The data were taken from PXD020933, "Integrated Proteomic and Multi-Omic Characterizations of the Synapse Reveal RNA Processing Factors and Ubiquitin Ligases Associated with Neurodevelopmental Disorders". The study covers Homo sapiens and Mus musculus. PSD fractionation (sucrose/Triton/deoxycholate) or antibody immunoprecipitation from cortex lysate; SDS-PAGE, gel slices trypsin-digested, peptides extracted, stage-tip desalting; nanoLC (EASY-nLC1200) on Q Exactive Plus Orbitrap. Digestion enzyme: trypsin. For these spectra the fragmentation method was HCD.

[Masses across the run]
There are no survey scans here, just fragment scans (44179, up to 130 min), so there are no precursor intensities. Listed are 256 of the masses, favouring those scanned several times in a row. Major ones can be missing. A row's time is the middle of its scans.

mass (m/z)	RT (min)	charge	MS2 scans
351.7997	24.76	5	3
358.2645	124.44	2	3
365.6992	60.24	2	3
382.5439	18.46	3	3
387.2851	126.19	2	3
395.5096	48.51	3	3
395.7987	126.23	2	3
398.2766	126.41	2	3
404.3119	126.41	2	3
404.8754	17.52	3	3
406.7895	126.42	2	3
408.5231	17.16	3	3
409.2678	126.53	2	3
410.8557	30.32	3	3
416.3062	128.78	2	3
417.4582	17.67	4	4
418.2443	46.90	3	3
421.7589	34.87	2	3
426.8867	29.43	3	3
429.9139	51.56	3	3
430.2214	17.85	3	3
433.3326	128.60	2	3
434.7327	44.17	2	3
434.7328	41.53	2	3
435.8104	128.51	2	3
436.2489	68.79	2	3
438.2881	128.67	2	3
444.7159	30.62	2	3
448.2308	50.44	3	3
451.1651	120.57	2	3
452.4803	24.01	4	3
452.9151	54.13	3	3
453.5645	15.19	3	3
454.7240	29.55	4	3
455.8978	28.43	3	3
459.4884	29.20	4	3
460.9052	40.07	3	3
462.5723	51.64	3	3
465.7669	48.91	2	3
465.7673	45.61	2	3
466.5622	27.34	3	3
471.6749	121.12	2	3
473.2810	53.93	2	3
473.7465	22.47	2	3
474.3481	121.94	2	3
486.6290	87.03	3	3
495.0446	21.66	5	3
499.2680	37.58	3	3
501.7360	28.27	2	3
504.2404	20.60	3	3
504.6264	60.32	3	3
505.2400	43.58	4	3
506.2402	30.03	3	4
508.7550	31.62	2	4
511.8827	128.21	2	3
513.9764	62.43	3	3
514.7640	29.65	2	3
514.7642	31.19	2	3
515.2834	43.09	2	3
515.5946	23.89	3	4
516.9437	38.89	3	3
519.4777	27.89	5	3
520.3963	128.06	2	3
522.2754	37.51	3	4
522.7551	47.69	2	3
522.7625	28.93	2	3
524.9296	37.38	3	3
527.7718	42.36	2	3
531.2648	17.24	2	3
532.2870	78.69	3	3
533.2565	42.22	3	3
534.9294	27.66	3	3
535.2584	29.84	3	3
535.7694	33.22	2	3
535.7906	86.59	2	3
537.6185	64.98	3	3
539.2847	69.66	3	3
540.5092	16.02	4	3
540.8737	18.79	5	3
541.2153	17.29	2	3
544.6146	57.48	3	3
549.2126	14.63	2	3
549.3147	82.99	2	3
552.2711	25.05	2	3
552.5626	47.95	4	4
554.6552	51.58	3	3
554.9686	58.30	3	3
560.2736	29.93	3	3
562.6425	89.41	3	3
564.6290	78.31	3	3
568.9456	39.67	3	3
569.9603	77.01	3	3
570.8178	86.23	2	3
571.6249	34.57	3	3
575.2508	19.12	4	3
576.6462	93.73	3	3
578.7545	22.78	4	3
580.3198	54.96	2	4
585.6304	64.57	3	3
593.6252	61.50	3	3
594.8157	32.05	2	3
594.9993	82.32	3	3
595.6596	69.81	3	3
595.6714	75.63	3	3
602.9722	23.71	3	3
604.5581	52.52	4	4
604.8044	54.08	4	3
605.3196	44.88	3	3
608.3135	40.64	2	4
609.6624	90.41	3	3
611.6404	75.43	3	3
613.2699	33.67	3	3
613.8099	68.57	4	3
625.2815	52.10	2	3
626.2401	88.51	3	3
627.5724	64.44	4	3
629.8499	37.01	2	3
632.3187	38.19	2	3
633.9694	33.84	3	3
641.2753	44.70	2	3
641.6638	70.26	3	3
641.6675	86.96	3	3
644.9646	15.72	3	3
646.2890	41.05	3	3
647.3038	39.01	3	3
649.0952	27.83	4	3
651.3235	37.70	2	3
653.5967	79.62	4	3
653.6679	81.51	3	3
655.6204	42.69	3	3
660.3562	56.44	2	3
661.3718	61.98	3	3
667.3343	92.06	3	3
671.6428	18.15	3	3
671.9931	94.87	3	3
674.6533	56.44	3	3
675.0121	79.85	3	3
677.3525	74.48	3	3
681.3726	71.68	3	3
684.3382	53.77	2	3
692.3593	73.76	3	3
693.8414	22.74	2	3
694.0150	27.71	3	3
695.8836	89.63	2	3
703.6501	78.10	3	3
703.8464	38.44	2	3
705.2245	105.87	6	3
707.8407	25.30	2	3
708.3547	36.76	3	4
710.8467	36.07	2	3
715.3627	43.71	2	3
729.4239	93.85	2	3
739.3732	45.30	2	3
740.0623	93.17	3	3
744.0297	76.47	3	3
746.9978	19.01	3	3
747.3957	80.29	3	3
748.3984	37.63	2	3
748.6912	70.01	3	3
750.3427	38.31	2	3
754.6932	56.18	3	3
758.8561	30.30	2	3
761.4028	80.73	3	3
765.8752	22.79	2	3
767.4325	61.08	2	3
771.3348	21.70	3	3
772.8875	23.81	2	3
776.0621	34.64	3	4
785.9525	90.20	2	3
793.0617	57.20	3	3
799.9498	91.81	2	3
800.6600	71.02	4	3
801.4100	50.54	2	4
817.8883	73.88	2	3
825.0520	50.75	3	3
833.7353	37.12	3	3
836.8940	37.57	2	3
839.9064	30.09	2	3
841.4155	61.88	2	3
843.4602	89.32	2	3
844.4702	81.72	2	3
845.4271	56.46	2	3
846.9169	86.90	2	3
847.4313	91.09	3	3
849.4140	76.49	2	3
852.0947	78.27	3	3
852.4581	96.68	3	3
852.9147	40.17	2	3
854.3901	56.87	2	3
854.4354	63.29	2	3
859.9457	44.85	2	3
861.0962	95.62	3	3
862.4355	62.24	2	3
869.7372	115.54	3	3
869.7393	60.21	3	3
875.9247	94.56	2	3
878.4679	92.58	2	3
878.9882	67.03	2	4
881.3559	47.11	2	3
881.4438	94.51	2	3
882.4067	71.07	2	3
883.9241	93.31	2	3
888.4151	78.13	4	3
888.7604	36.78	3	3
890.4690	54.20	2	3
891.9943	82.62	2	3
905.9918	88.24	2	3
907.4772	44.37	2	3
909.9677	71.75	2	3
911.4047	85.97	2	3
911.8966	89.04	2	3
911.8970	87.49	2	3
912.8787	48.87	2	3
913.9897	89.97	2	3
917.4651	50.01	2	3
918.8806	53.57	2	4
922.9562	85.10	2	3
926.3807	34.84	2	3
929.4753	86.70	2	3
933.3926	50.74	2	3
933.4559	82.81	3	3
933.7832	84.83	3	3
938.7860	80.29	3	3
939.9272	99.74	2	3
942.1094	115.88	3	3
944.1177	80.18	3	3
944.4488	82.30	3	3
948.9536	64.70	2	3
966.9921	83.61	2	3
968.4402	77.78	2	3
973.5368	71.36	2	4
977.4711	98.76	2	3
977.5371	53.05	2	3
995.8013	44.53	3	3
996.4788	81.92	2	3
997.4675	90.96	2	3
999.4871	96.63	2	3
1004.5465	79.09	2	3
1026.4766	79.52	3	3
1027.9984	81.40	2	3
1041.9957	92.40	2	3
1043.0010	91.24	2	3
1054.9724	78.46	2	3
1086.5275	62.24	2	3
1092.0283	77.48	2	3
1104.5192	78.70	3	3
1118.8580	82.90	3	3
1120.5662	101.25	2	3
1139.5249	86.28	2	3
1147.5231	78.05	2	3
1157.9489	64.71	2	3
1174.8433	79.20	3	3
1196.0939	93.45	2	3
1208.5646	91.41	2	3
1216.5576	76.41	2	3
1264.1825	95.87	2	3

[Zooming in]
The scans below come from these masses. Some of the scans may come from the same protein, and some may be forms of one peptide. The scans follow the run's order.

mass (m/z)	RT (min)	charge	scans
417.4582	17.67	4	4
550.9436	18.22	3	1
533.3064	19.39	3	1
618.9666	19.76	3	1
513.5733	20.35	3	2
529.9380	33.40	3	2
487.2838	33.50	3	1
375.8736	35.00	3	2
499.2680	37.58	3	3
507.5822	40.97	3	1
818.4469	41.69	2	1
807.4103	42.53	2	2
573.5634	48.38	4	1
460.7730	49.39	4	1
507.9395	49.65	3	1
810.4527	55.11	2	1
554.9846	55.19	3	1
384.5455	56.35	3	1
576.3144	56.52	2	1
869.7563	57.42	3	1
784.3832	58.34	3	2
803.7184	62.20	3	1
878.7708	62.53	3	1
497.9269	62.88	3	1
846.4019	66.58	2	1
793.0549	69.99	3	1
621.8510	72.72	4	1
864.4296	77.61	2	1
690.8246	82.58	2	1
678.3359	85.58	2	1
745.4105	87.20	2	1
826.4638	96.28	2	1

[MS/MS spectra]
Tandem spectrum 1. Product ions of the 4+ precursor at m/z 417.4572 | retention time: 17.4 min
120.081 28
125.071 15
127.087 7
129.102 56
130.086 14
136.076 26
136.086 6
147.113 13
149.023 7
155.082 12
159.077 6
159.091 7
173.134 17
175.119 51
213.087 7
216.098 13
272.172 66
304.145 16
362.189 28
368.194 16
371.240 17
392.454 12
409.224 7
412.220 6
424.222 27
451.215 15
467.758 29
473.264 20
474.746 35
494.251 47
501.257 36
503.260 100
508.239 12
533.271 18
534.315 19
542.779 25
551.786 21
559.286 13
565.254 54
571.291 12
Fragment ions:
ion	m/z
y1 +R	175.119
y5	533.271
y8^2 +ASR	424.222
y9^2 +T	474.746
y10^2 +G	503.260
y11^2 +P	551.786
y11^3	368.194
b2 +RM(ox)	304.145
b3 +F	451.215
b4 +G	508.239
b5 +G	565.254
y10-H2O^2	494.251
y11-H2O^2	542.779
y12-H2O^2	571.291
b5-CH4SO	501.257
GP-CO internal	127.087
GP internal	155.082
GT internal	159.077
Imm-F	120.081
Peptide matches:
* RM(ox)FGGPGTASRPSSSR | 99%
Protein: Vimentin (VIM, P08670)

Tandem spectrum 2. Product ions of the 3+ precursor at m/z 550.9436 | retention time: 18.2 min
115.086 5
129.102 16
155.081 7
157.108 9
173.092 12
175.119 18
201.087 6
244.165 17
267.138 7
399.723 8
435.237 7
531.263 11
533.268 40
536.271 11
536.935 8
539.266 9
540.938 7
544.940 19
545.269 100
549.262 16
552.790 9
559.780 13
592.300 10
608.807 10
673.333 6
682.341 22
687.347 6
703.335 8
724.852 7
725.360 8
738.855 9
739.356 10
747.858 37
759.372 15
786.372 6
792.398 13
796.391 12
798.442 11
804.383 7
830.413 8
Compared with scan 1, the neutral mass is about 15.99 Da lighter. Recurring here: scan 1's y1 and y5. Shifted by that mass: scan 1's b5 to 549.262.
Fragment ions:
ion	m/z
y1 +R	175.119
y5	533.268
y5^2	267.138
y13^2	608.807
y14^2 +F	682.341
y15^2 +M	747.858
b5	549.262
b7 +PG	703.335
b8 +T	804.383
b11^2 +ASR	559.780
b15^2	738.855
y1-H2O	157.108
y7-NH3	759.372
y8-NH3	830.413
y14-H2O^2	673.333
b8-H2O	786.372
precursor-H2O^3	544.940
precursor-NH3^3	545.269
GP internal	155.081
TA internal	173.092
b15^2+i	739.356
Peptide matches:
* RMFGGPGTASRPSSSR | 99%
Protein: Vimentin (VIM, P08670)

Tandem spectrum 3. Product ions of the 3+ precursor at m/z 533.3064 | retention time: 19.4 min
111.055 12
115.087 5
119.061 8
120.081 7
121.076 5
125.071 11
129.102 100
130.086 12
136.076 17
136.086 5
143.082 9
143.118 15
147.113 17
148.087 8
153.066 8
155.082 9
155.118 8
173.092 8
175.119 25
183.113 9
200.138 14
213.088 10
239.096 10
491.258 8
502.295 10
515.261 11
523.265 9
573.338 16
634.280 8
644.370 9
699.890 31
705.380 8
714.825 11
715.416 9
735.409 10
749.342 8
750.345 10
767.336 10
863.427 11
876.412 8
Fragment ions:
ion	m/z
y1 +K	147.113
y6	502.295
y7 +A	573.338
y8 +A	644.370
y9 +A	715.416
y17^2	699.890
y18^2 +A	735.409
b2 +KA	200.138
y1-H2O	129.102
y1-NH3	130.086
b2-NH3	183.113
Peptide matches:
* KAPGTKGTAAAAAAAAAAK | 90%
Protein: Large ribosomal subunit protein eL14 (RPL14, P50914)

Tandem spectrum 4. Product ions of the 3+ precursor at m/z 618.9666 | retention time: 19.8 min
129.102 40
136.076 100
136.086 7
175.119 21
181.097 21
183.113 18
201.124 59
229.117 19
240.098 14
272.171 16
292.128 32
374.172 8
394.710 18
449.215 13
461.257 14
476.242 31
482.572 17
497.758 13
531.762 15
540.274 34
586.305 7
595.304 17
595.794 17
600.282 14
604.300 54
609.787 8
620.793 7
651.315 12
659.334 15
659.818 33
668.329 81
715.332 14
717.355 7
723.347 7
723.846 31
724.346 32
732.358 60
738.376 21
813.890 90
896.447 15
Fragment ions: -
Peptide matches: no peptide assigned

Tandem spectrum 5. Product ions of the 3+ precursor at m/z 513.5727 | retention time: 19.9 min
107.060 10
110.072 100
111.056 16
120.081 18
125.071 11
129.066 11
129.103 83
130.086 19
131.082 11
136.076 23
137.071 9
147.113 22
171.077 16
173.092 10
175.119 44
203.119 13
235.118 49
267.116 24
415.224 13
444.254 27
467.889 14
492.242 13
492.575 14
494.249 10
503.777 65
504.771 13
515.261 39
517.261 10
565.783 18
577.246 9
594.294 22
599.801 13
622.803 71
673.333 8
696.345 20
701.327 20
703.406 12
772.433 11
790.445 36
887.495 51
Fragment ions:
ion	m/z
y1 +R	175.119
y10^2	517.261
y11^2 +P	565.783
y12^2 +G	594.294
y13^2 +G	622.803
y14^2 +F	696.345
y5-H2O	515.261
a2	267.116
precursor-CH4SO^3	492.242
Imm-F	120.081
precursor-CH4SO^3+i	492.575
Peptide matches:
* M(ox)FGGPGTAS(fo)RPSSSR | 10%
* M(ox)FGGPGTASRPS(fo)SSR | 10%
* M(ox)FGGPGTASRPSS(fo)SR | 10%
* M(ox)FGGPGTASRPSSS(fo)R | 10%
These differ only in where the modification sits.
Protein: Vimentin (VIM, P08670), if the peptide is right

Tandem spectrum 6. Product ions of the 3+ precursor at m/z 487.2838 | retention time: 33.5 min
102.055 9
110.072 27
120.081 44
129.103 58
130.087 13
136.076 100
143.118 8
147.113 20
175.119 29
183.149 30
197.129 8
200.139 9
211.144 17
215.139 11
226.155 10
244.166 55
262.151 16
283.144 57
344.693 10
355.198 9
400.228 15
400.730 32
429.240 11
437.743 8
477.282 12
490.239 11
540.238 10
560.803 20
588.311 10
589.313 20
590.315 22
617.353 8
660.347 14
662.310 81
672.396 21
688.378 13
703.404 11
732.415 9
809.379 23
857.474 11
Fragment ions:
ion	m/z
y1 +K	147.113
y2 +P	244.166
y6	672.396
y10^2	560.803
b2 +KP	226.155
b6	688.378
b6^2	344.693
b8^2 +VS	437.743
y1-H2O	129.103
y1-NH3	130.087
y3-H2O	355.198
Imm-E	102.055
Imm-H	110.072
Peptide matches:
* KPLPDHVSIVEPK selected as M+1 | 90%

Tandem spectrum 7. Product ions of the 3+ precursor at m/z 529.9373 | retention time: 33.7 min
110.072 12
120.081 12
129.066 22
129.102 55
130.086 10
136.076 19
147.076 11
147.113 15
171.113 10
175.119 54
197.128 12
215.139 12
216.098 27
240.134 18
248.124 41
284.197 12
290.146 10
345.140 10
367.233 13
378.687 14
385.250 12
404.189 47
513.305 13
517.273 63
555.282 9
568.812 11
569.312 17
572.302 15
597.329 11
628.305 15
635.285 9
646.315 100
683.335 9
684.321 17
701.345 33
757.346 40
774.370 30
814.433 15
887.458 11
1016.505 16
Fragment ions:
ion	m/z
y1 +R	175.119
y2 +D	290.146
y3 +N	404.189
y4 +L	517.273
y5 +E	646.315
y6 +Q	774.370
y7 +L	887.458
y8 +E	1016.505
b2 +TN	216.098
b3 +E	345.140
b5 +KV	572.302
b6 +E	701.345
b7 +L	814.433
y5-H2O	628.305
y6-NH3	757.346
y6-H2O^2	378.687
b5-NH3	555.282
b6-H2O	683.335
b6-NH3	684.321
Peptide matches:
* TNEKVELQELNDR | 99%
Protein: Vimentin (VIM, P08670) (or a close relative)

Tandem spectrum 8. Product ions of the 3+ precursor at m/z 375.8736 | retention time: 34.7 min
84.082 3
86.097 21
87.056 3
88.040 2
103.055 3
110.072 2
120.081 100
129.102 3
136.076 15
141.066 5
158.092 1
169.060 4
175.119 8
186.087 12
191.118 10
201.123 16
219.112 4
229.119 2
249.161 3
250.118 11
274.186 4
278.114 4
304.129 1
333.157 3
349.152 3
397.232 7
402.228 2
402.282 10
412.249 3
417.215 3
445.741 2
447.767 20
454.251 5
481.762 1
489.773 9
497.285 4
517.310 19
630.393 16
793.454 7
Fragment ions:
ion	m/z
y1 +R	175.119
y2 +V	274.186
y3 +K	402.282
y4 +D	517.310
y5 +I	630.393
y6 +Y	793.454
y6^2	397.232
y7^2 +N	454.251
y8^2 +A	489.773
b2 +FA	219.112
b3 +N	333.157
y1-NH3	158.092
y7-NH3^2	445.741
a2	191.118
AN internal	186.087
ID-CO internal	201.123
ID internal	229.119
NY-CO internal	250.118
NY internal	278.114
ANY internal	349.152
Imm-K-NH3	84.082
Imm-L/I	86.097
Imm-N	87.056
Imm-D	88.040
Imm-F	120.081
Imm-Y	136.076
Peptide matches:
* FANYIDKVR | 99%
Protein: Vimentin (VIM, P08670)

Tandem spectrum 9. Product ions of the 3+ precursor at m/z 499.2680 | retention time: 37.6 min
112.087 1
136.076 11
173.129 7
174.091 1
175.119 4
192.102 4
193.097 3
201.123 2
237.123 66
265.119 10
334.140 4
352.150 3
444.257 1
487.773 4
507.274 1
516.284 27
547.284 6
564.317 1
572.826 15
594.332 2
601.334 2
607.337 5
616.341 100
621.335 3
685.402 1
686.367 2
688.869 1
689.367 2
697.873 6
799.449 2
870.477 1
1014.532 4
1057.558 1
Fragment ions:
ion	m/z
y1 +R	175.119
y5	547.284
y8^2 +ALR	444.257
y9^2 +S	487.773
y10^2 +G	516.284
y11^2 +L	572.826
y12^2 +S	616.341
y13^2 +Y	697.873
b2 +TY	265.119
b3 +S	352.150
y7-NH3	799.449
y8-NH3	870.477
y10-NH3	1014.532
y10-H2O^2	507.274
y11-NH3^2	564.317
y12-H2O^2	607.337
y13-H2O^2	688.869
y13-NH3^2	689.367
b3-H2O	334.140
a2	237.123
SL-CO internal	173.129
SL internal	201.123
Imm-R-NH3	112.087
Imm-Y	136.076
Peptide matches:
* TYSLGSALRPSTSR | 99%
Protein: Vimentin (VIM, P08670)

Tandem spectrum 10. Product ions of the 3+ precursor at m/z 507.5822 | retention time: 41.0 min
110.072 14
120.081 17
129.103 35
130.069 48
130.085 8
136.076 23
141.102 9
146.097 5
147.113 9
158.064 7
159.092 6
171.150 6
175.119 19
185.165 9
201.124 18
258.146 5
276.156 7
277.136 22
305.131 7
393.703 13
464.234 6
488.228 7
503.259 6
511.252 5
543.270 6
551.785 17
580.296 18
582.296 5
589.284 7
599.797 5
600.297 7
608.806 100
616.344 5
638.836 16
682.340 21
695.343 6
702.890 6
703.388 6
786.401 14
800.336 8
Against scan 2, this peptide measures about 130.08 Da lighter. The peaks in common include that scan's y1, y13^2 and y14^2.
Fragment ions:
ion	m/z
y1 +R	175.119
y10^2	503.259
y11^2 +P	551.785
y12^2 +G	580.296
y13^2 +G	608.806
y14^2 +F	682.340
b1 +(+26)-M	158.064
b2 +F	305.131
b11^2	543.270
y13-H2O^2	599.797
y13-NH3^2	600.297
a1	130.069
a2	277.136
Imm-F	120.081
Peptide matches:
* (+26)-MFGGPGTASRPSSSR | 85%
Protein: Vimentin (VIM, P08670)

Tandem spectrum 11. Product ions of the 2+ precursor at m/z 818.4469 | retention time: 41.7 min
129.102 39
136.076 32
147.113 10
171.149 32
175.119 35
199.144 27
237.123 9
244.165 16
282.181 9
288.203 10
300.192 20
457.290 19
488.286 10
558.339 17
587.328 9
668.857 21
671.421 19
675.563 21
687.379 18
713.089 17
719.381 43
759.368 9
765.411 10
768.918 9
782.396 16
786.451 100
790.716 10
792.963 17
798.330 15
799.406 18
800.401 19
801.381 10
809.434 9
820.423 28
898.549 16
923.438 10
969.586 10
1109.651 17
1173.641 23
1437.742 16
Fragment ions:
ion	m/z
y1 +R	175.119
y4 +GPK	457.290
y5 +T	558.339
y6 +L	671.421
y8 +NL	898.549
y9 +A	969.586
y11 +GM(ox)	1173.641
y11^2	587.328
y12^2 +Y	668.857
y13 +T	1437.742
y13^2	719.381
y14^2 +V	768.918
b2 +VV	199.144
b3 +T	300.192
y11-CH4SO	1109.651
y13-CH4SO^2	687.379
b3-H2O	282.181
a2	171.149
precursor-CH4SO^2	786.451
Imm-Y	136.076
Peptide matches:
* VVTYGM(ox)ANLLTGPKR | 99%
Protein: Synaptic vesicle membrane protein VAT-1 homolog (VAT1, Q99536)

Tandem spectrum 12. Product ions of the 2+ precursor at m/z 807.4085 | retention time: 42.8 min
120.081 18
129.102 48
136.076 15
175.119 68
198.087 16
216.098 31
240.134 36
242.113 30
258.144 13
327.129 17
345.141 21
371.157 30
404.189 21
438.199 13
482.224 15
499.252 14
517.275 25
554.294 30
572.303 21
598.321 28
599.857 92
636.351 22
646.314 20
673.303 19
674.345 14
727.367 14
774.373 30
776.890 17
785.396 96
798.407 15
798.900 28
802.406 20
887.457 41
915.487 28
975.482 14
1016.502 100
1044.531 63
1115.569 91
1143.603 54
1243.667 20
Relative to scan 7, this peptide measures about 26.01 Da heavier. The peaks in common include scan 7's y1, y3, y4, y5, y6, y7 and y8. Shifted by that mass: that scan's b2 to 242.113, b3 to 371.157, b5 to 598.321, b6 to 727.367.
Fragment ions:
ion	m/z
y1 +R	175.119
y3 +ND	404.189
y4 +L	517.275
y5 +E	646.314
y6 +Q	774.373
y7 +L	887.457
y8 +E	1016.502
y9 +V	1115.569
y10 +K	1243.667
b2 +(+26)-TN	242.113
b3 +E	371.157
b4 +K	499.252
b5 +V	598.321
b6 +E	727.367
b4-NH3	482.224
precursor-H2O^2	798.407
precursor-NH3^2	798.900
EK-H2O internal	240.134
EK internal	258.144
Peptide matches:
* (+26)-TNEKVELQELNDR | 80%
Protein: Vimentin (VIM, P08670) (or a close relative), if the peptide is right

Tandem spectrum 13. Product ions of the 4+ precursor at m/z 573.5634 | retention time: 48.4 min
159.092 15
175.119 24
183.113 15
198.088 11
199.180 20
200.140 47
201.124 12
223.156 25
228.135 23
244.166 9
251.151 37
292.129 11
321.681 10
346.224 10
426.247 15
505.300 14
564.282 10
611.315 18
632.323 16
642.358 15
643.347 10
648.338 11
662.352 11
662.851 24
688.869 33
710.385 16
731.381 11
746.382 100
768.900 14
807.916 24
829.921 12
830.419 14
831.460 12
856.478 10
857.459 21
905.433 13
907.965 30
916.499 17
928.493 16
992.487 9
Fragment ions:
ion	m/z
y5	505.300
y6 +H	642.358
y6^2	321.681
y16^2	829.921
y18^2 +GV	907.965
y19^3 +I	643.347
b2 +HL	251.151
b15^2	768.900
y2-H2O	200.140
y2-NH3	201.124
b3-H2O	346.224
b18-H2O^2	928.493
a2	223.156
y16^2+i	830.419
Peptide matches:
* HLLIGVSSDRGLC(cam)GAIHSSIAK | 90%
Protein: ATP synthase F(1) complex subunit gamma, mitochondrial (ATP5F1C, P36542)

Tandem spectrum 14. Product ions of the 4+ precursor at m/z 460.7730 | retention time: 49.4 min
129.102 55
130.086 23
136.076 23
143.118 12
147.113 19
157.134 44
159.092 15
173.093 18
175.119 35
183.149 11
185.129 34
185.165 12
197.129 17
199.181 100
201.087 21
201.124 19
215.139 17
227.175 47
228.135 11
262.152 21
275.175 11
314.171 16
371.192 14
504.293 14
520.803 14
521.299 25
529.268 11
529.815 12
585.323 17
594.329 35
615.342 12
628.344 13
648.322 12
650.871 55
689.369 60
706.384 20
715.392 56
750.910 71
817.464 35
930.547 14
Fragment ions:
ion	m/z
y1 +R	175.119
y2 +S	262.152
y4 +GK(cam)	504.293
y6 +GQ	689.369
y7 +K	817.464
y8 +L	930.547
y10^2 +EQ	594.329
y11^2 +L	650.871
y12^2 +E	715.392
y13^2 +A	750.910
b2 +IL	227.175
y9-H2O^2	520.803
y9-NH3^2	521.299
y10-H2O^2	585.323
y12-H2O^2	706.384
a2	199.181
LA-CO internal	157.134
AE-CO internal	173.093
LA internal	185.129
AE internal	201.087
LAE internal	314.171
LEQ internal	371.192
Peptide matches:
* ILLAELEQLKGQGK(cam)SR | 75%
Protein: Vimentin (VIM, P08670), if the peptide is right

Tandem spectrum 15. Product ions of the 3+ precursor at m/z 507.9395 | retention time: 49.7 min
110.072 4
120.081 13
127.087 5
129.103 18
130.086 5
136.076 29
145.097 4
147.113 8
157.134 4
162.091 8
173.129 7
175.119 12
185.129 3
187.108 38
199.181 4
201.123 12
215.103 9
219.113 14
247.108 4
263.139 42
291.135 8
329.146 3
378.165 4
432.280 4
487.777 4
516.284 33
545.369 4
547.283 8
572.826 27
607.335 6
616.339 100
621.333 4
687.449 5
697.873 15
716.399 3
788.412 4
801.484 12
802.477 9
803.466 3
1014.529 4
Against scan 9, this peptide measures about 26.01 Da heavier. Shared peaks include that scan's y1, y5, y9^2, y10^2, y11^2, y12^2 and y13^2. Shifted by that mass: scan 9's b2 to 291.135, b3 to 378.165.
Fragment ions:
ion	m/z
y1 +R	175.119
y5	547.283
y9^2	487.777
y10^2 +G	516.284
y11^2 +L	572.826
y12^2 +S	616.339
y13^2 +Y	697.873
b2 +(+26)-TY	291.135
b3 +S	378.165
y10-NH3	1014.529
y12-H2O^2	607.335
a2	263.139
AL-CO internal	157.134
SL-CO internal	173.129
AL internal	185.129
SL internal	201.123
Imm-Y	136.076
Peptide matches:
* (+26)-TYSLGSALRPSTSR | 80%
Protein: Vimentin (VIM, P08670), if the peptide is right

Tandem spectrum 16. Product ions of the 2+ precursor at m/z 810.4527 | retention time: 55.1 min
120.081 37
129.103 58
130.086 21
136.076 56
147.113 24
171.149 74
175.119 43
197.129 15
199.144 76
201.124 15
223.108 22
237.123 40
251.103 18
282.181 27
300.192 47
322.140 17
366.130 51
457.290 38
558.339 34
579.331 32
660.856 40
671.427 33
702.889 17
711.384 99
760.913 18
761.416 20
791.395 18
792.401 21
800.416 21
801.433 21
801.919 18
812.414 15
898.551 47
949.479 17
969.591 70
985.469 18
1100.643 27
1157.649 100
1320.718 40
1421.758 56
Relative to scan 11, this peptide measures about 15.99 Da lighter. Shared peaks include that scan's b2, b3, y1, y4, y5, y6, y8 and y9. Moved by the same mass, divided by the ion's charge: scan 11's y11 to 1157.649, y11^2 to 579.331, y12^2 to 660.856, y13 to 1421.758, y13^2 to 711.384.
Fragment ions:
ion	m/z
y1 +R	175.119
y4 +GPK	457.290
y5 +T	558.339
y6 +L	671.427
y8 +NL	898.551
y9 +A	969.591
y10 +M	1100.643
y11 +G	1157.649
y11^2	579.331
y12 +Y	1320.718
y12^2	660.856
y13 +T	1421.758
y13^2	711.384
y14^2 +V	760.913
b2 +VV	199.144
b3 +T	300.192
b9	949.479
b3-H2O	282.181
a2	171.149
precursor-H2O^2	801.433
VT internal	201.124
TYG internal	322.140
Imm-Y	136.076
y14^2+i	761.416
Peptide matches:
* VVTYGMANLLTGPKR | 99%
Protein: Synaptic vesicle membrane protein VAT-1 homolog (VAT1, Q99536)

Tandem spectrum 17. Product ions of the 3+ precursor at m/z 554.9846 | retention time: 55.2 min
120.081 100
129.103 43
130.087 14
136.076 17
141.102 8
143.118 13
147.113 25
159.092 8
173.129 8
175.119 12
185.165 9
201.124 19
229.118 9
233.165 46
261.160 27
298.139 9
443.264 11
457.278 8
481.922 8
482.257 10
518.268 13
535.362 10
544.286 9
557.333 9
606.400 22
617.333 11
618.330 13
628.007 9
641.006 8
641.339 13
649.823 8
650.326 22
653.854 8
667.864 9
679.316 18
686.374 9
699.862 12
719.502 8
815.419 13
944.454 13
Fragment ions:
ion	m/z
y1 +K	147.113
y4 +FLK	535.362
y5 +A	606.400
b5	557.333
b6 +Q(deam)	686.374
b7 +E	815.419
b8 +E	944.454
y1-H2O	129.103
y1-NH3	130.087
Imm-F	120.081
Peptide matches:
* KVESLQ(deam)EEIAFLKK | 98%
Protein: Vimentin (VIM, P08670)

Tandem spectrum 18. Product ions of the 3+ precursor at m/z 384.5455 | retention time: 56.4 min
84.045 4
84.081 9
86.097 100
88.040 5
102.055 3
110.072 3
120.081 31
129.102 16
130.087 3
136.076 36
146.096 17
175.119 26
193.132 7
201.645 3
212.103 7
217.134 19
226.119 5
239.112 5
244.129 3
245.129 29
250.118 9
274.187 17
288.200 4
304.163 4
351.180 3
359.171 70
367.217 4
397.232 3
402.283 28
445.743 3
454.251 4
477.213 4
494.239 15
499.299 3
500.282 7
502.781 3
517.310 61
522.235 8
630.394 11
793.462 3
Against scan 8, this peptide measures about 26.02 Da heavier. Recurring here: scan 8's y1, y2, y3, y4, y5, y6, y6^2 and y7^2. Shifted by that mass: scan 8's b2 to 245.129, b3 to 359.171.
Fragment ions:
ion	m/z
y1 +R	175.119
y2 +V	274.187
y3 +K	402.283
y3^2	201.645
y4 +D	517.310
y5 +I	630.394
y6 +Y	793.462
y6^2	397.232
y7^2 +N	454.251
b2 +(+26)-FA	245.129
b3 +N	359.171
b4 +Y	522.235
y3-NH3^2	193.132
y4-H2O	499.299
y4-NH3	500.282
y7-NH3^2	445.743
a1	146.096
a2	217.134
a4	494.239
DK internal	244.129
Imm-K-NH3	84.081
Imm-L/I	86.097
Imm-D	88.040
Imm-F	120.081
Imm-Y	136.076
Peptide matches:
* (+26)-FANYIDKVR | 80%
Protein: Vimentin (VIM, P08670), if the peptide is right

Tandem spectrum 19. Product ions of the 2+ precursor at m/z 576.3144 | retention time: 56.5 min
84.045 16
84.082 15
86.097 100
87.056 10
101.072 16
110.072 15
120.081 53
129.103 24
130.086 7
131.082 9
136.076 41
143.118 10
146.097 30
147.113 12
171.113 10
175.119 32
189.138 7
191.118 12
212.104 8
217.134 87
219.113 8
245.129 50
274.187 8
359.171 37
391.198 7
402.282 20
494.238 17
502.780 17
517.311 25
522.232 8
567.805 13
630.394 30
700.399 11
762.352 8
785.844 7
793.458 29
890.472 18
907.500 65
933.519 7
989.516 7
Against scan 8, the neutral mass is about 26.02 Da heavier. Recurring here: scan 8's y1, y2, y3, y4, y5 and y6. Moved by the same mass: scan 8's b2 to 245.129, b3 to 359.171.
Fragment ions:
ion	m/z
y1 +R	175.119
y2 +V	274.187
y3 +K	402.282
y4 +D	517.311
y5 +I	630.394
y6 +Y	793.458
y7 +N	907.500
b2 +(+26)-FA	245.129
b3 +N	359.171
b4 +Y	522.232
y7-NH3	890.472
a1	146.097
a2	217.134
a4	494.238
precursor-NH3^2	567.805
NYI internal	391.198
Imm-K-NH3	84.082
Imm-L/I	86.097
Imm-N	87.056
Imm-F	120.081
Imm-Y	136.076
Peptide matches:
* (+26)-FANYIDKVR | 50%
Protein: Vimentin (VIM, P08670), if the peptide is right

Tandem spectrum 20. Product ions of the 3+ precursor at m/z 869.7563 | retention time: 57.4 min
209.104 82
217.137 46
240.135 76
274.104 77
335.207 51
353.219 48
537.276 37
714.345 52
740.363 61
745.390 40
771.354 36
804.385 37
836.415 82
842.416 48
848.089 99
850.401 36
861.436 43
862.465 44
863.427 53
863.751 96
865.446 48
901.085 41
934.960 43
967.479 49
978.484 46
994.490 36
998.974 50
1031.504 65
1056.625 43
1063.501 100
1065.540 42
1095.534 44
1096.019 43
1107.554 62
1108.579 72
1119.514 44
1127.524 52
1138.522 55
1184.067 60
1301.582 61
Fragment ions: -
Peptide matches: no peptide assigned

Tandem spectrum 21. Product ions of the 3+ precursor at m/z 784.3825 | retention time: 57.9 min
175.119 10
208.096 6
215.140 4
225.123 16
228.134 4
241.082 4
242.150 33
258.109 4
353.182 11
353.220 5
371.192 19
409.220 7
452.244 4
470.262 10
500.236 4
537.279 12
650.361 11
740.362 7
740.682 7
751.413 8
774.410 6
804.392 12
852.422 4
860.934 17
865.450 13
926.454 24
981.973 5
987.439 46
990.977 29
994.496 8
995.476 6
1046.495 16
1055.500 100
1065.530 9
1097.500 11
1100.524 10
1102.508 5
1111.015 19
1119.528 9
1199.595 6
Fragment ions:
ion	m/z
y1 +R	175.119
y3 +SF	409.220
y4 +Q	537.279
y5 +L	650.361
y6 +T	751.413
y7 +N	865.450
y8 +E	994.496
y9 +A	1065.530
y12^2 +REE	740.362
y13^2 +Q	804.392
y14^2 +L	860.934
y15^2 +M	926.454
y16^2 +E	990.977
y17^2 +E	1055.500
y18^2 +Q	1119.528
b2 +LQ	242.150
b3 +E	371.192
b4 +E	500.236
y14-NH3^2	852.422
y16-H2O^2	981.973
y17-H2O^2	1046.495
y18-NH3^2	1111.015
b2-NH3	225.123
b3-H2O	353.182
TL internal	215.140
QE internal	258.109
Peptide matches:
* LQEEMLQREEAENTLQSFR | 99%
Protein: Vimentin (VIM, P08670)

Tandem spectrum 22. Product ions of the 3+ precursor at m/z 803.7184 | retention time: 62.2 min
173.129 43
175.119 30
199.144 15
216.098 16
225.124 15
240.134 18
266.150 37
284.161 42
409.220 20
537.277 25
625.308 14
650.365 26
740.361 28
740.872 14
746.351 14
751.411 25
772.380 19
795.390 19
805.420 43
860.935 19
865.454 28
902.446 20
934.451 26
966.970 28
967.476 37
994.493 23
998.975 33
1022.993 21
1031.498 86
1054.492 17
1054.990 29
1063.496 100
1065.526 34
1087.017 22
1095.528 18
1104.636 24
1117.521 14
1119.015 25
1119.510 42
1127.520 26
Compared with scan 21, the neutral mass is about 58.01 Da heavier. Shared peaks include scan 21's y4, y5, y6, y7, y8, y9, y12^2 and y14^2.
Fragment ions:
ion	m/z
y1 +R	175.119
y3 +SF	409.220
y4 +Q	537.277
y5 +L	650.365
y6 +T	751.411
y7 +N	865.454
y8 +E	994.493
y9 +A	1065.526
y12^2 +REE	740.361
y14^2 +LQ	860.935
y15^2 +M(ox)	934.451
y16^2 +E	998.975
y17^2 +E	1063.496
y18^2 +Q	1127.520
b2 +(ac)-LQ	284.161
y13-H2O^2	795.390
y16-CH4SO^2	966.970
y17-CH4SO^2	1031.498
y17-H2O^2	1054.492
y17-NH3^2	1054.990
y18-CH4SO^2	1095.528
y18-NH3^2	1119.015
b2-H2O	266.150
NT internal	216.098
y16-CH4SO^2+i	967.476
y18-NH3^2+i	1119.510
Peptide matches:
* (ac)-LQEEM(ox)LQREEAENTLQSFR | 85%
Protein: Vimentin (VIM, P08670)

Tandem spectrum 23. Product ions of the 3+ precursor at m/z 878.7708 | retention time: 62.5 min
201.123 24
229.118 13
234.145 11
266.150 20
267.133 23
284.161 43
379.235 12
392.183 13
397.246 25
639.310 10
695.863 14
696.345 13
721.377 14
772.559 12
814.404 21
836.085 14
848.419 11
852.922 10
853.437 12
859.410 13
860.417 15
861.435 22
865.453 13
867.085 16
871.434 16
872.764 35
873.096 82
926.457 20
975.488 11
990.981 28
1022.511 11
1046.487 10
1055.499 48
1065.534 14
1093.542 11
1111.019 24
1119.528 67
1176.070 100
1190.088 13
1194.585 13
Fragment ions:
ion	m/z
y7	865.453
y9 +AE	1065.534
y10 +E	1194.585
y15^2	926.457
y16^2 +E	990.981
y17^2 +E	1055.499
y18^2 +Q	1119.528
y19^2 +L	1176.070
b2 +(+26)-EK	284.161
b3 +L	397.246
y17-H2O^2	1046.487
y18-NH3^2	1111.019
b2-H2O	266.150
b2-NH3	267.133
b3-H2O	379.235
precursor-H2O^3	872.764
precursor-NH3^3	873.096
Peptide matches:
* (+26)-EKLQEEMLQREEAENTLQSFR | 35%
Protein: Vimentin (VIM, P08670), if the peptide is right

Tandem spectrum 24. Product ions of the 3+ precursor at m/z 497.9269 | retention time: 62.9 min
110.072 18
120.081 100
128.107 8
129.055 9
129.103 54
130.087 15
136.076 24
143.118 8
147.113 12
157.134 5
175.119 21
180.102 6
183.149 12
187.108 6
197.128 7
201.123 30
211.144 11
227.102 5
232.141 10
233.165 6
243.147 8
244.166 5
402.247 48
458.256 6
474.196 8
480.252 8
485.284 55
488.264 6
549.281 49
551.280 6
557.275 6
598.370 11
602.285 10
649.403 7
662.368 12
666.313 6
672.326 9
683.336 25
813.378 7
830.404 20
Fragment ions:
ion	m/z
y1 +R	175.119
y2 +G	232.141
y4 +GI	402.247
y5 +M(ox)	549.281
y6 +L	662.368
b6	683.336
b7 +F	830.404
y5-CH4SO	485.284
y6-CH4SO	598.370
b5-H2O	551.280
b6-NH3	666.313
b7-NH3	813.378
a2	201.123
PDNF internal	474.196
Imm-F	120.081
Peptide matches:
* DIKPDNFLM(ox)GIGR | 99%
Protein: Casein kinase I isoform alpha (CSNK1A1, P48729)

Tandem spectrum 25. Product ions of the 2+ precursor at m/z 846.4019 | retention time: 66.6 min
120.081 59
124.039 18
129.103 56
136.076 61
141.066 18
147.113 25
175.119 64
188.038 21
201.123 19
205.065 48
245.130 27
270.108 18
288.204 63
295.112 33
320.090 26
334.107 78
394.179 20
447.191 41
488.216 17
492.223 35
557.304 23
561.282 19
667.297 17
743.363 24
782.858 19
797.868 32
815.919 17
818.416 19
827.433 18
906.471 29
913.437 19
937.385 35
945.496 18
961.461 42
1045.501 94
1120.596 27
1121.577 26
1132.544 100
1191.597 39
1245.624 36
Fragment ions:
ion	m/z
y1 +K	147.113
y4 +NAC(cam)	492.223
y9	1045.501
y11 +LS	1245.624
b2 +GM(ox)	205.065
b3 +E	334.107
b4 +L	447.191
y1-H2O	129.103
b2-CH4SO	141.066
b3-CH4SO	270.108
Peptide matches:
* GM(ox)ELLSPEDLVNAC(cam)K | 99%
Protein: Vacuolar protein-sorting-associated protein 36 (VPS36, Q86VN1)

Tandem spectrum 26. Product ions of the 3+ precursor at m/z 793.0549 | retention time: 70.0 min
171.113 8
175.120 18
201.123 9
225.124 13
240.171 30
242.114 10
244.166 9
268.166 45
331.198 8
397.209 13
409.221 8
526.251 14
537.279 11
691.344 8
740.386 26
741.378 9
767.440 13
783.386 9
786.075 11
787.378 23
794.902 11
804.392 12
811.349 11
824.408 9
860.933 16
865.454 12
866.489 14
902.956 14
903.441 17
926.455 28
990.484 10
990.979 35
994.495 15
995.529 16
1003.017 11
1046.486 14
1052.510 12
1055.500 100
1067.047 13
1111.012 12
Compared with scan 21, this peptide measures about 26.02 Da heavier. The peaks in common include scan 21's y4, y7, y8, y13^2, y14^2, y15^2, y16^2 and y17^2. Moved by the same mass: scan 21's b2 to 268.166, b3 to 397.209, b4 to 526.251.
Fragment ions:
ion	m/z
y1 +R	175.120
y3 +SF	409.221
y4 +Q	537.279
y7 +NTL	865.454
y8 +E	994.495
y13^2	804.392
y14^2 +L	860.933
y15^2 +M	926.455
y16^2 +E	990.979
y17^2 +E	1055.500
b2 +(+26)-LQ	268.166
b3 +E	397.209
b4 +E	526.251
y17-H2O^2	1046.486
y18-NH3^2	1111.012
a2	240.171
precursor-NH3^3	787.378
Peptide matches:
* (+26)-LQEEMLQREEAENTLQSFR | 85%
Protein: Vimentin (VIM, P08670)

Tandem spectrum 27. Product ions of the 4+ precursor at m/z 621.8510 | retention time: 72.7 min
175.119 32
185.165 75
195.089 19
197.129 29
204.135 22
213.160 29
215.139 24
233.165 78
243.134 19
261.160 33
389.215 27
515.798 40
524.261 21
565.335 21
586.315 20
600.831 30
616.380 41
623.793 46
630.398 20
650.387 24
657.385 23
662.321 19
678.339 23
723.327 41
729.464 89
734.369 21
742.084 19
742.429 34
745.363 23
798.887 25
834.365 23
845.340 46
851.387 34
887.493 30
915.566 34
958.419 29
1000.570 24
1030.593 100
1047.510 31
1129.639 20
Fragment ions:
ion	m/z
y2 +GK	204.135
y4 +GQ	389.215
y6 +LK	630.398
y8 +EQ	887.493
y9 +L	1000.570
y10 +E	1129.639
y11^2 +A	600.831
y12^2 +L	657.385
y19^3	742.084
b2 +FL	261.160
a2	233.165
Peptide matches:
* FLEQQNK(cam)ILLAELEQLKGQGK | 30%
Protein: Vimentin (VIM, P08670), if the peptide is right

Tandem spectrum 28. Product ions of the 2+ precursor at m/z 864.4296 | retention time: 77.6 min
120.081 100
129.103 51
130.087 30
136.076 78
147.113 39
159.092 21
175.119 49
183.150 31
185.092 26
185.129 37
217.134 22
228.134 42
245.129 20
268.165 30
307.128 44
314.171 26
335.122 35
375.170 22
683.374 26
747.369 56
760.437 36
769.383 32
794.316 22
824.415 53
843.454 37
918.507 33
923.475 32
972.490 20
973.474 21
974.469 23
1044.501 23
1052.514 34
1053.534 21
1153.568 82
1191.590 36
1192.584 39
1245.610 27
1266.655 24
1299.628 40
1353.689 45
Fragment ions:
ion	m/z
y1 +R	175.119
y6	824.415
y7 +V	923.475
y8 +E	1052.514
y9 +T	1153.568
y10 +L	1266.655
y11 +S	1353.689
b3 +GGI	228.134
b4 +M(ox)	375.170
Imm-Y	136.076
Peptide matches:
* GGIM(ox)SLTEVYC(cam)LVNR | 99%
Protein: Vacuolar protein-sorting-associated protein 36 (VPS36, Q86VN1)

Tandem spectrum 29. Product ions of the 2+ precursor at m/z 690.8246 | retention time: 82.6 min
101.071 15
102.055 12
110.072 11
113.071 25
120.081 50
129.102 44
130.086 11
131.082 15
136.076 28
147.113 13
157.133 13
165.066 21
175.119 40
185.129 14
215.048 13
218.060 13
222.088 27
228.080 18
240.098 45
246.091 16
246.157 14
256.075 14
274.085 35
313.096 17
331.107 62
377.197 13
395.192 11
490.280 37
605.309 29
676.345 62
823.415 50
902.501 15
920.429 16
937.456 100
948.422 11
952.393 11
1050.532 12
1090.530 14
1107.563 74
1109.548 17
Fragment ions:
ion	m/z
y1 +R	175.119
y2 +A	246.157
y3 +M	377.197
y4 +L	490.280
y5 +D	605.309
y6 +A	676.345
y7 +F	823.415
y8 +N	937.456
y9 +L	1050.532
y10 +G	1107.563
b2 +(ac)-AC(cam)	274.085
b3 +G	331.107
y8-NH3	920.429
y10-NH3	1090.530
b2-H2O	256.075
b3-H2O	313.096
a2	246.091
C(cam)G internal	218.060
Imm-F	120.081
Peptide matches:
* (ac)-AC(cam)GLNFADLMAR | 85%
Protein: Synaptic vesicle membrane protein VAT-1 homolog (VAT1, Q99536)

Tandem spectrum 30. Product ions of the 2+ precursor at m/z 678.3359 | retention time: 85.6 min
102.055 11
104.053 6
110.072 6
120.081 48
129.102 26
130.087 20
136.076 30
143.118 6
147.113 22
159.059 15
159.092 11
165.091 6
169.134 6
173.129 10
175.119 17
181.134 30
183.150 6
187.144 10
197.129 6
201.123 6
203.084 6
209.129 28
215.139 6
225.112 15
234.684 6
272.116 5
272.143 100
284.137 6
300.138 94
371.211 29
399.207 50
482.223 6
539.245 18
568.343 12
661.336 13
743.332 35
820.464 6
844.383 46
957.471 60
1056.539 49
Fragment ions:
ion	m/z
y1 +K	147.113
y4 +GYD	482.223
y5 +G	539.245
y7 +GF	743.332
y8 +T	844.383
y9 +L	957.471
y10 +V	1056.539
b2 +(+26)-C(cam)L	300.138
b3 +V	399.207
y1-H2O	129.102
y1-NH3	130.087
a1	159.059
a2	272.143
a3	371.211
LT-CO internal	187.144
LT-H2O internal	197.129
LT internal	215.139
Imm-F	120.081
Imm-Y	136.076
Peptide matches:
* (+26)-C(cam)LVLTGFGGYDK | 85%
Protein: Synaptic vesicle membrane protein VAT-1 homolog (VAT1, Q99536)

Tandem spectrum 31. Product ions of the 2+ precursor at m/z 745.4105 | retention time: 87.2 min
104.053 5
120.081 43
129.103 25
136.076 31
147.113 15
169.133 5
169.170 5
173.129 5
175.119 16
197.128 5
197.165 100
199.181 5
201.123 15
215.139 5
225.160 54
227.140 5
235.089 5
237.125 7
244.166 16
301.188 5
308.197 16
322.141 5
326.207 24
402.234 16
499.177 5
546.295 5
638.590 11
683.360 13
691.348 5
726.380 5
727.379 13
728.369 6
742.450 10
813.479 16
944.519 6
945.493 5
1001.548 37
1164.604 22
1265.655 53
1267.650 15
Fragment ions:
ion	m/z
y1 +K	147.113
y2 +P	244.166
y3 +G	301.188
y4 +T	402.234
y7 +NLL	742.450
y8 +A	813.479
y9 +M	944.519
y10 +G	1001.548
y11 +Y	1164.604
y12 +T	1265.655
b2 +(+26)-VV	225.160
b3 +T	326.207
b5 +YG	546.295
y1-H2O	129.103
y2-NH3	227.140
b3-H2O	308.197
a2	197.165
VT-CO internal	173.129
LT-H2O internal	197.128
VT internal	201.123
LT internal	215.139
TYG internal	322.141
Imm-M	104.053
Imm-Y	136.076
Peptide matches:
* (+26)-VVTYGMANLLTGPK | 75%
Protein: Synaptic vesicle membrane protein VAT-1 homolog (VAT1, Q99536), if the peptide is right

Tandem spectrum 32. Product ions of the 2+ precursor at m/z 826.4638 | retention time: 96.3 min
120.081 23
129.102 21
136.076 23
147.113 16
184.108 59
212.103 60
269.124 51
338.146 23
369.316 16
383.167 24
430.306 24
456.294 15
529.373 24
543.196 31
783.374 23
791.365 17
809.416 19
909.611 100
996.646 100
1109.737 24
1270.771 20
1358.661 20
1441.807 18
Fragment ions:
ion	m/z
y1 +K	147.113
y4 +GLL	430.306
y5 +V	529.373
y9	909.611
y10 +S	996.646
y11 +L	1109.737
b2 +(+26)-NA	212.103
b3 +G	269.124
b4 +N	383.167
b5 +C(cam)	543.196
y1-H2O	129.102
a2	184.108
Peptide matches:
* (+26)-NAGNC(cam)LSPAVIVGLLK | 90%
Protein: D-3-phosphoglycerate dehydrogenase (PHGDH, O43175)

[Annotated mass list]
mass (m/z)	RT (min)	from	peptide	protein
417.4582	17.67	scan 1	RM(ox)FGGPGTASRPSSSR	VIM
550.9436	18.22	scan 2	RMFGGPGTASRPSSSR	VIM
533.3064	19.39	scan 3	KAPGTKGTAAAAAAAAAAK	RPL14
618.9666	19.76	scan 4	unlabelled	-
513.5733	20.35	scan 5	M(ox)FGGPGTAS(fo)RPSSSR (only a guess)	VIM, if the peptide is right
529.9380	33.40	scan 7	TNEKVELQELNDR	VIM (or a close relative)
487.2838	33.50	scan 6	KPLPDHVSIVEPK selected as M+1	-
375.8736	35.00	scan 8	FANYIDKVR	VIM
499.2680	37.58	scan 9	TYSLGSALRPSTSR	VIM
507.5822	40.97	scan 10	(+26)-MFGGPGTASRPSSSR	VIM
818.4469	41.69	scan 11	VVTYGM(ox)ANLLTGPKR	VAT1
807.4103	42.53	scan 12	(+26)-TNEKVELQELNDR (uncertain)	VIM (or a close relative), if the peptide is right
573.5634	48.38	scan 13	HLLIGVSSDRGLC(cam)GAIHSSIAK	ATP5F1C
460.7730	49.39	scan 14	ILLAELEQLKGQGK(cam)SR (uncertain)	VIM, if the peptide is right
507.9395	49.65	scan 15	(+26)-TYSLGSALRPSTSR (uncertain)	VIM, if the peptide is right
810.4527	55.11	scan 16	VVTYGMANLLTGPKR	VAT1
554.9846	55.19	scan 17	KVESLQ(deam)EEIAFLKK	VIM
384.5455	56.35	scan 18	(+26)-FANYIDKVR (uncertain)	VIM, if the peptide is right
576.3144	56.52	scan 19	(+26)-FANYIDKVR (uncertain)	VIM, if the peptide is right
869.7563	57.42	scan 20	unlabelled	-
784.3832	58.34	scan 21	LQEEMLQREEAENTLQSFR	VIM
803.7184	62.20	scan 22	(ac)-LQEEM(ox)LQREEAENTLQSFR	VIM
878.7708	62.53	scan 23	(+26)-EKLQEEMLQREEAENTLQSFR (only a guess)	VIM, if the peptide is right
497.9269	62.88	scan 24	DIKPDNFLM(ox)GIGR	CSNK1A1
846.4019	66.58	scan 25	GM(ox)ELLSPEDLVNAC(cam)K	VPS36
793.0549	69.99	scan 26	(+26)-LQEEMLQREEAENTLQSFR	VIM
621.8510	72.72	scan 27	FLEQQNK(cam)ILLAELEQLKGQGK (only a guess)	VIM, if the peptide is right
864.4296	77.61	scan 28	GGIM(ox)SLTEVYC(cam)LVNR	VPS36
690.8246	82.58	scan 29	(ac)-AC(cam)GLNFADLMAR	VAT1
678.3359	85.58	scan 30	(+26)-C(cam)LVLTGFGGYDK	VAT1
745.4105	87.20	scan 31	(+26)-VVTYGMANLLTGPK (uncertain)	VAT1, if the peptide is right
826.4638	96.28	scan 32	(+26)-NAGNC(cam)LSPAVIVGLLK	PHGDH

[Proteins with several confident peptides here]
- Scans 1, 2, 7, 8, 9, 10, 17, 21, 22 and 26: 7 peptides of Vimentin (VIM, P08670). These scans cover residues 13-28, 37-50, 101-122, 189-207 and 223-236 of its 466 residues. 1 of the peptides could also come from a close relative. Scans 5, 12, 14, 15, 18, 19, 23 and 27 may belong here too.
- Scans 11, 16, 29 and 30: 3 peptides of Synaptic vesicle membrane protein VAT-1 homolog (VAT1, Q99536). These scans cover residues 50-61, 85-96 and 282-296 of its 393 residues. Scan 31 may belong here too.
- Scans 25 and 28: 2 peptides of Vacuolar protein-sorting-associated protein 36 (VPS36, Q86VN1). These scans cover residues 261-275 and 278-292 of its 386 residues.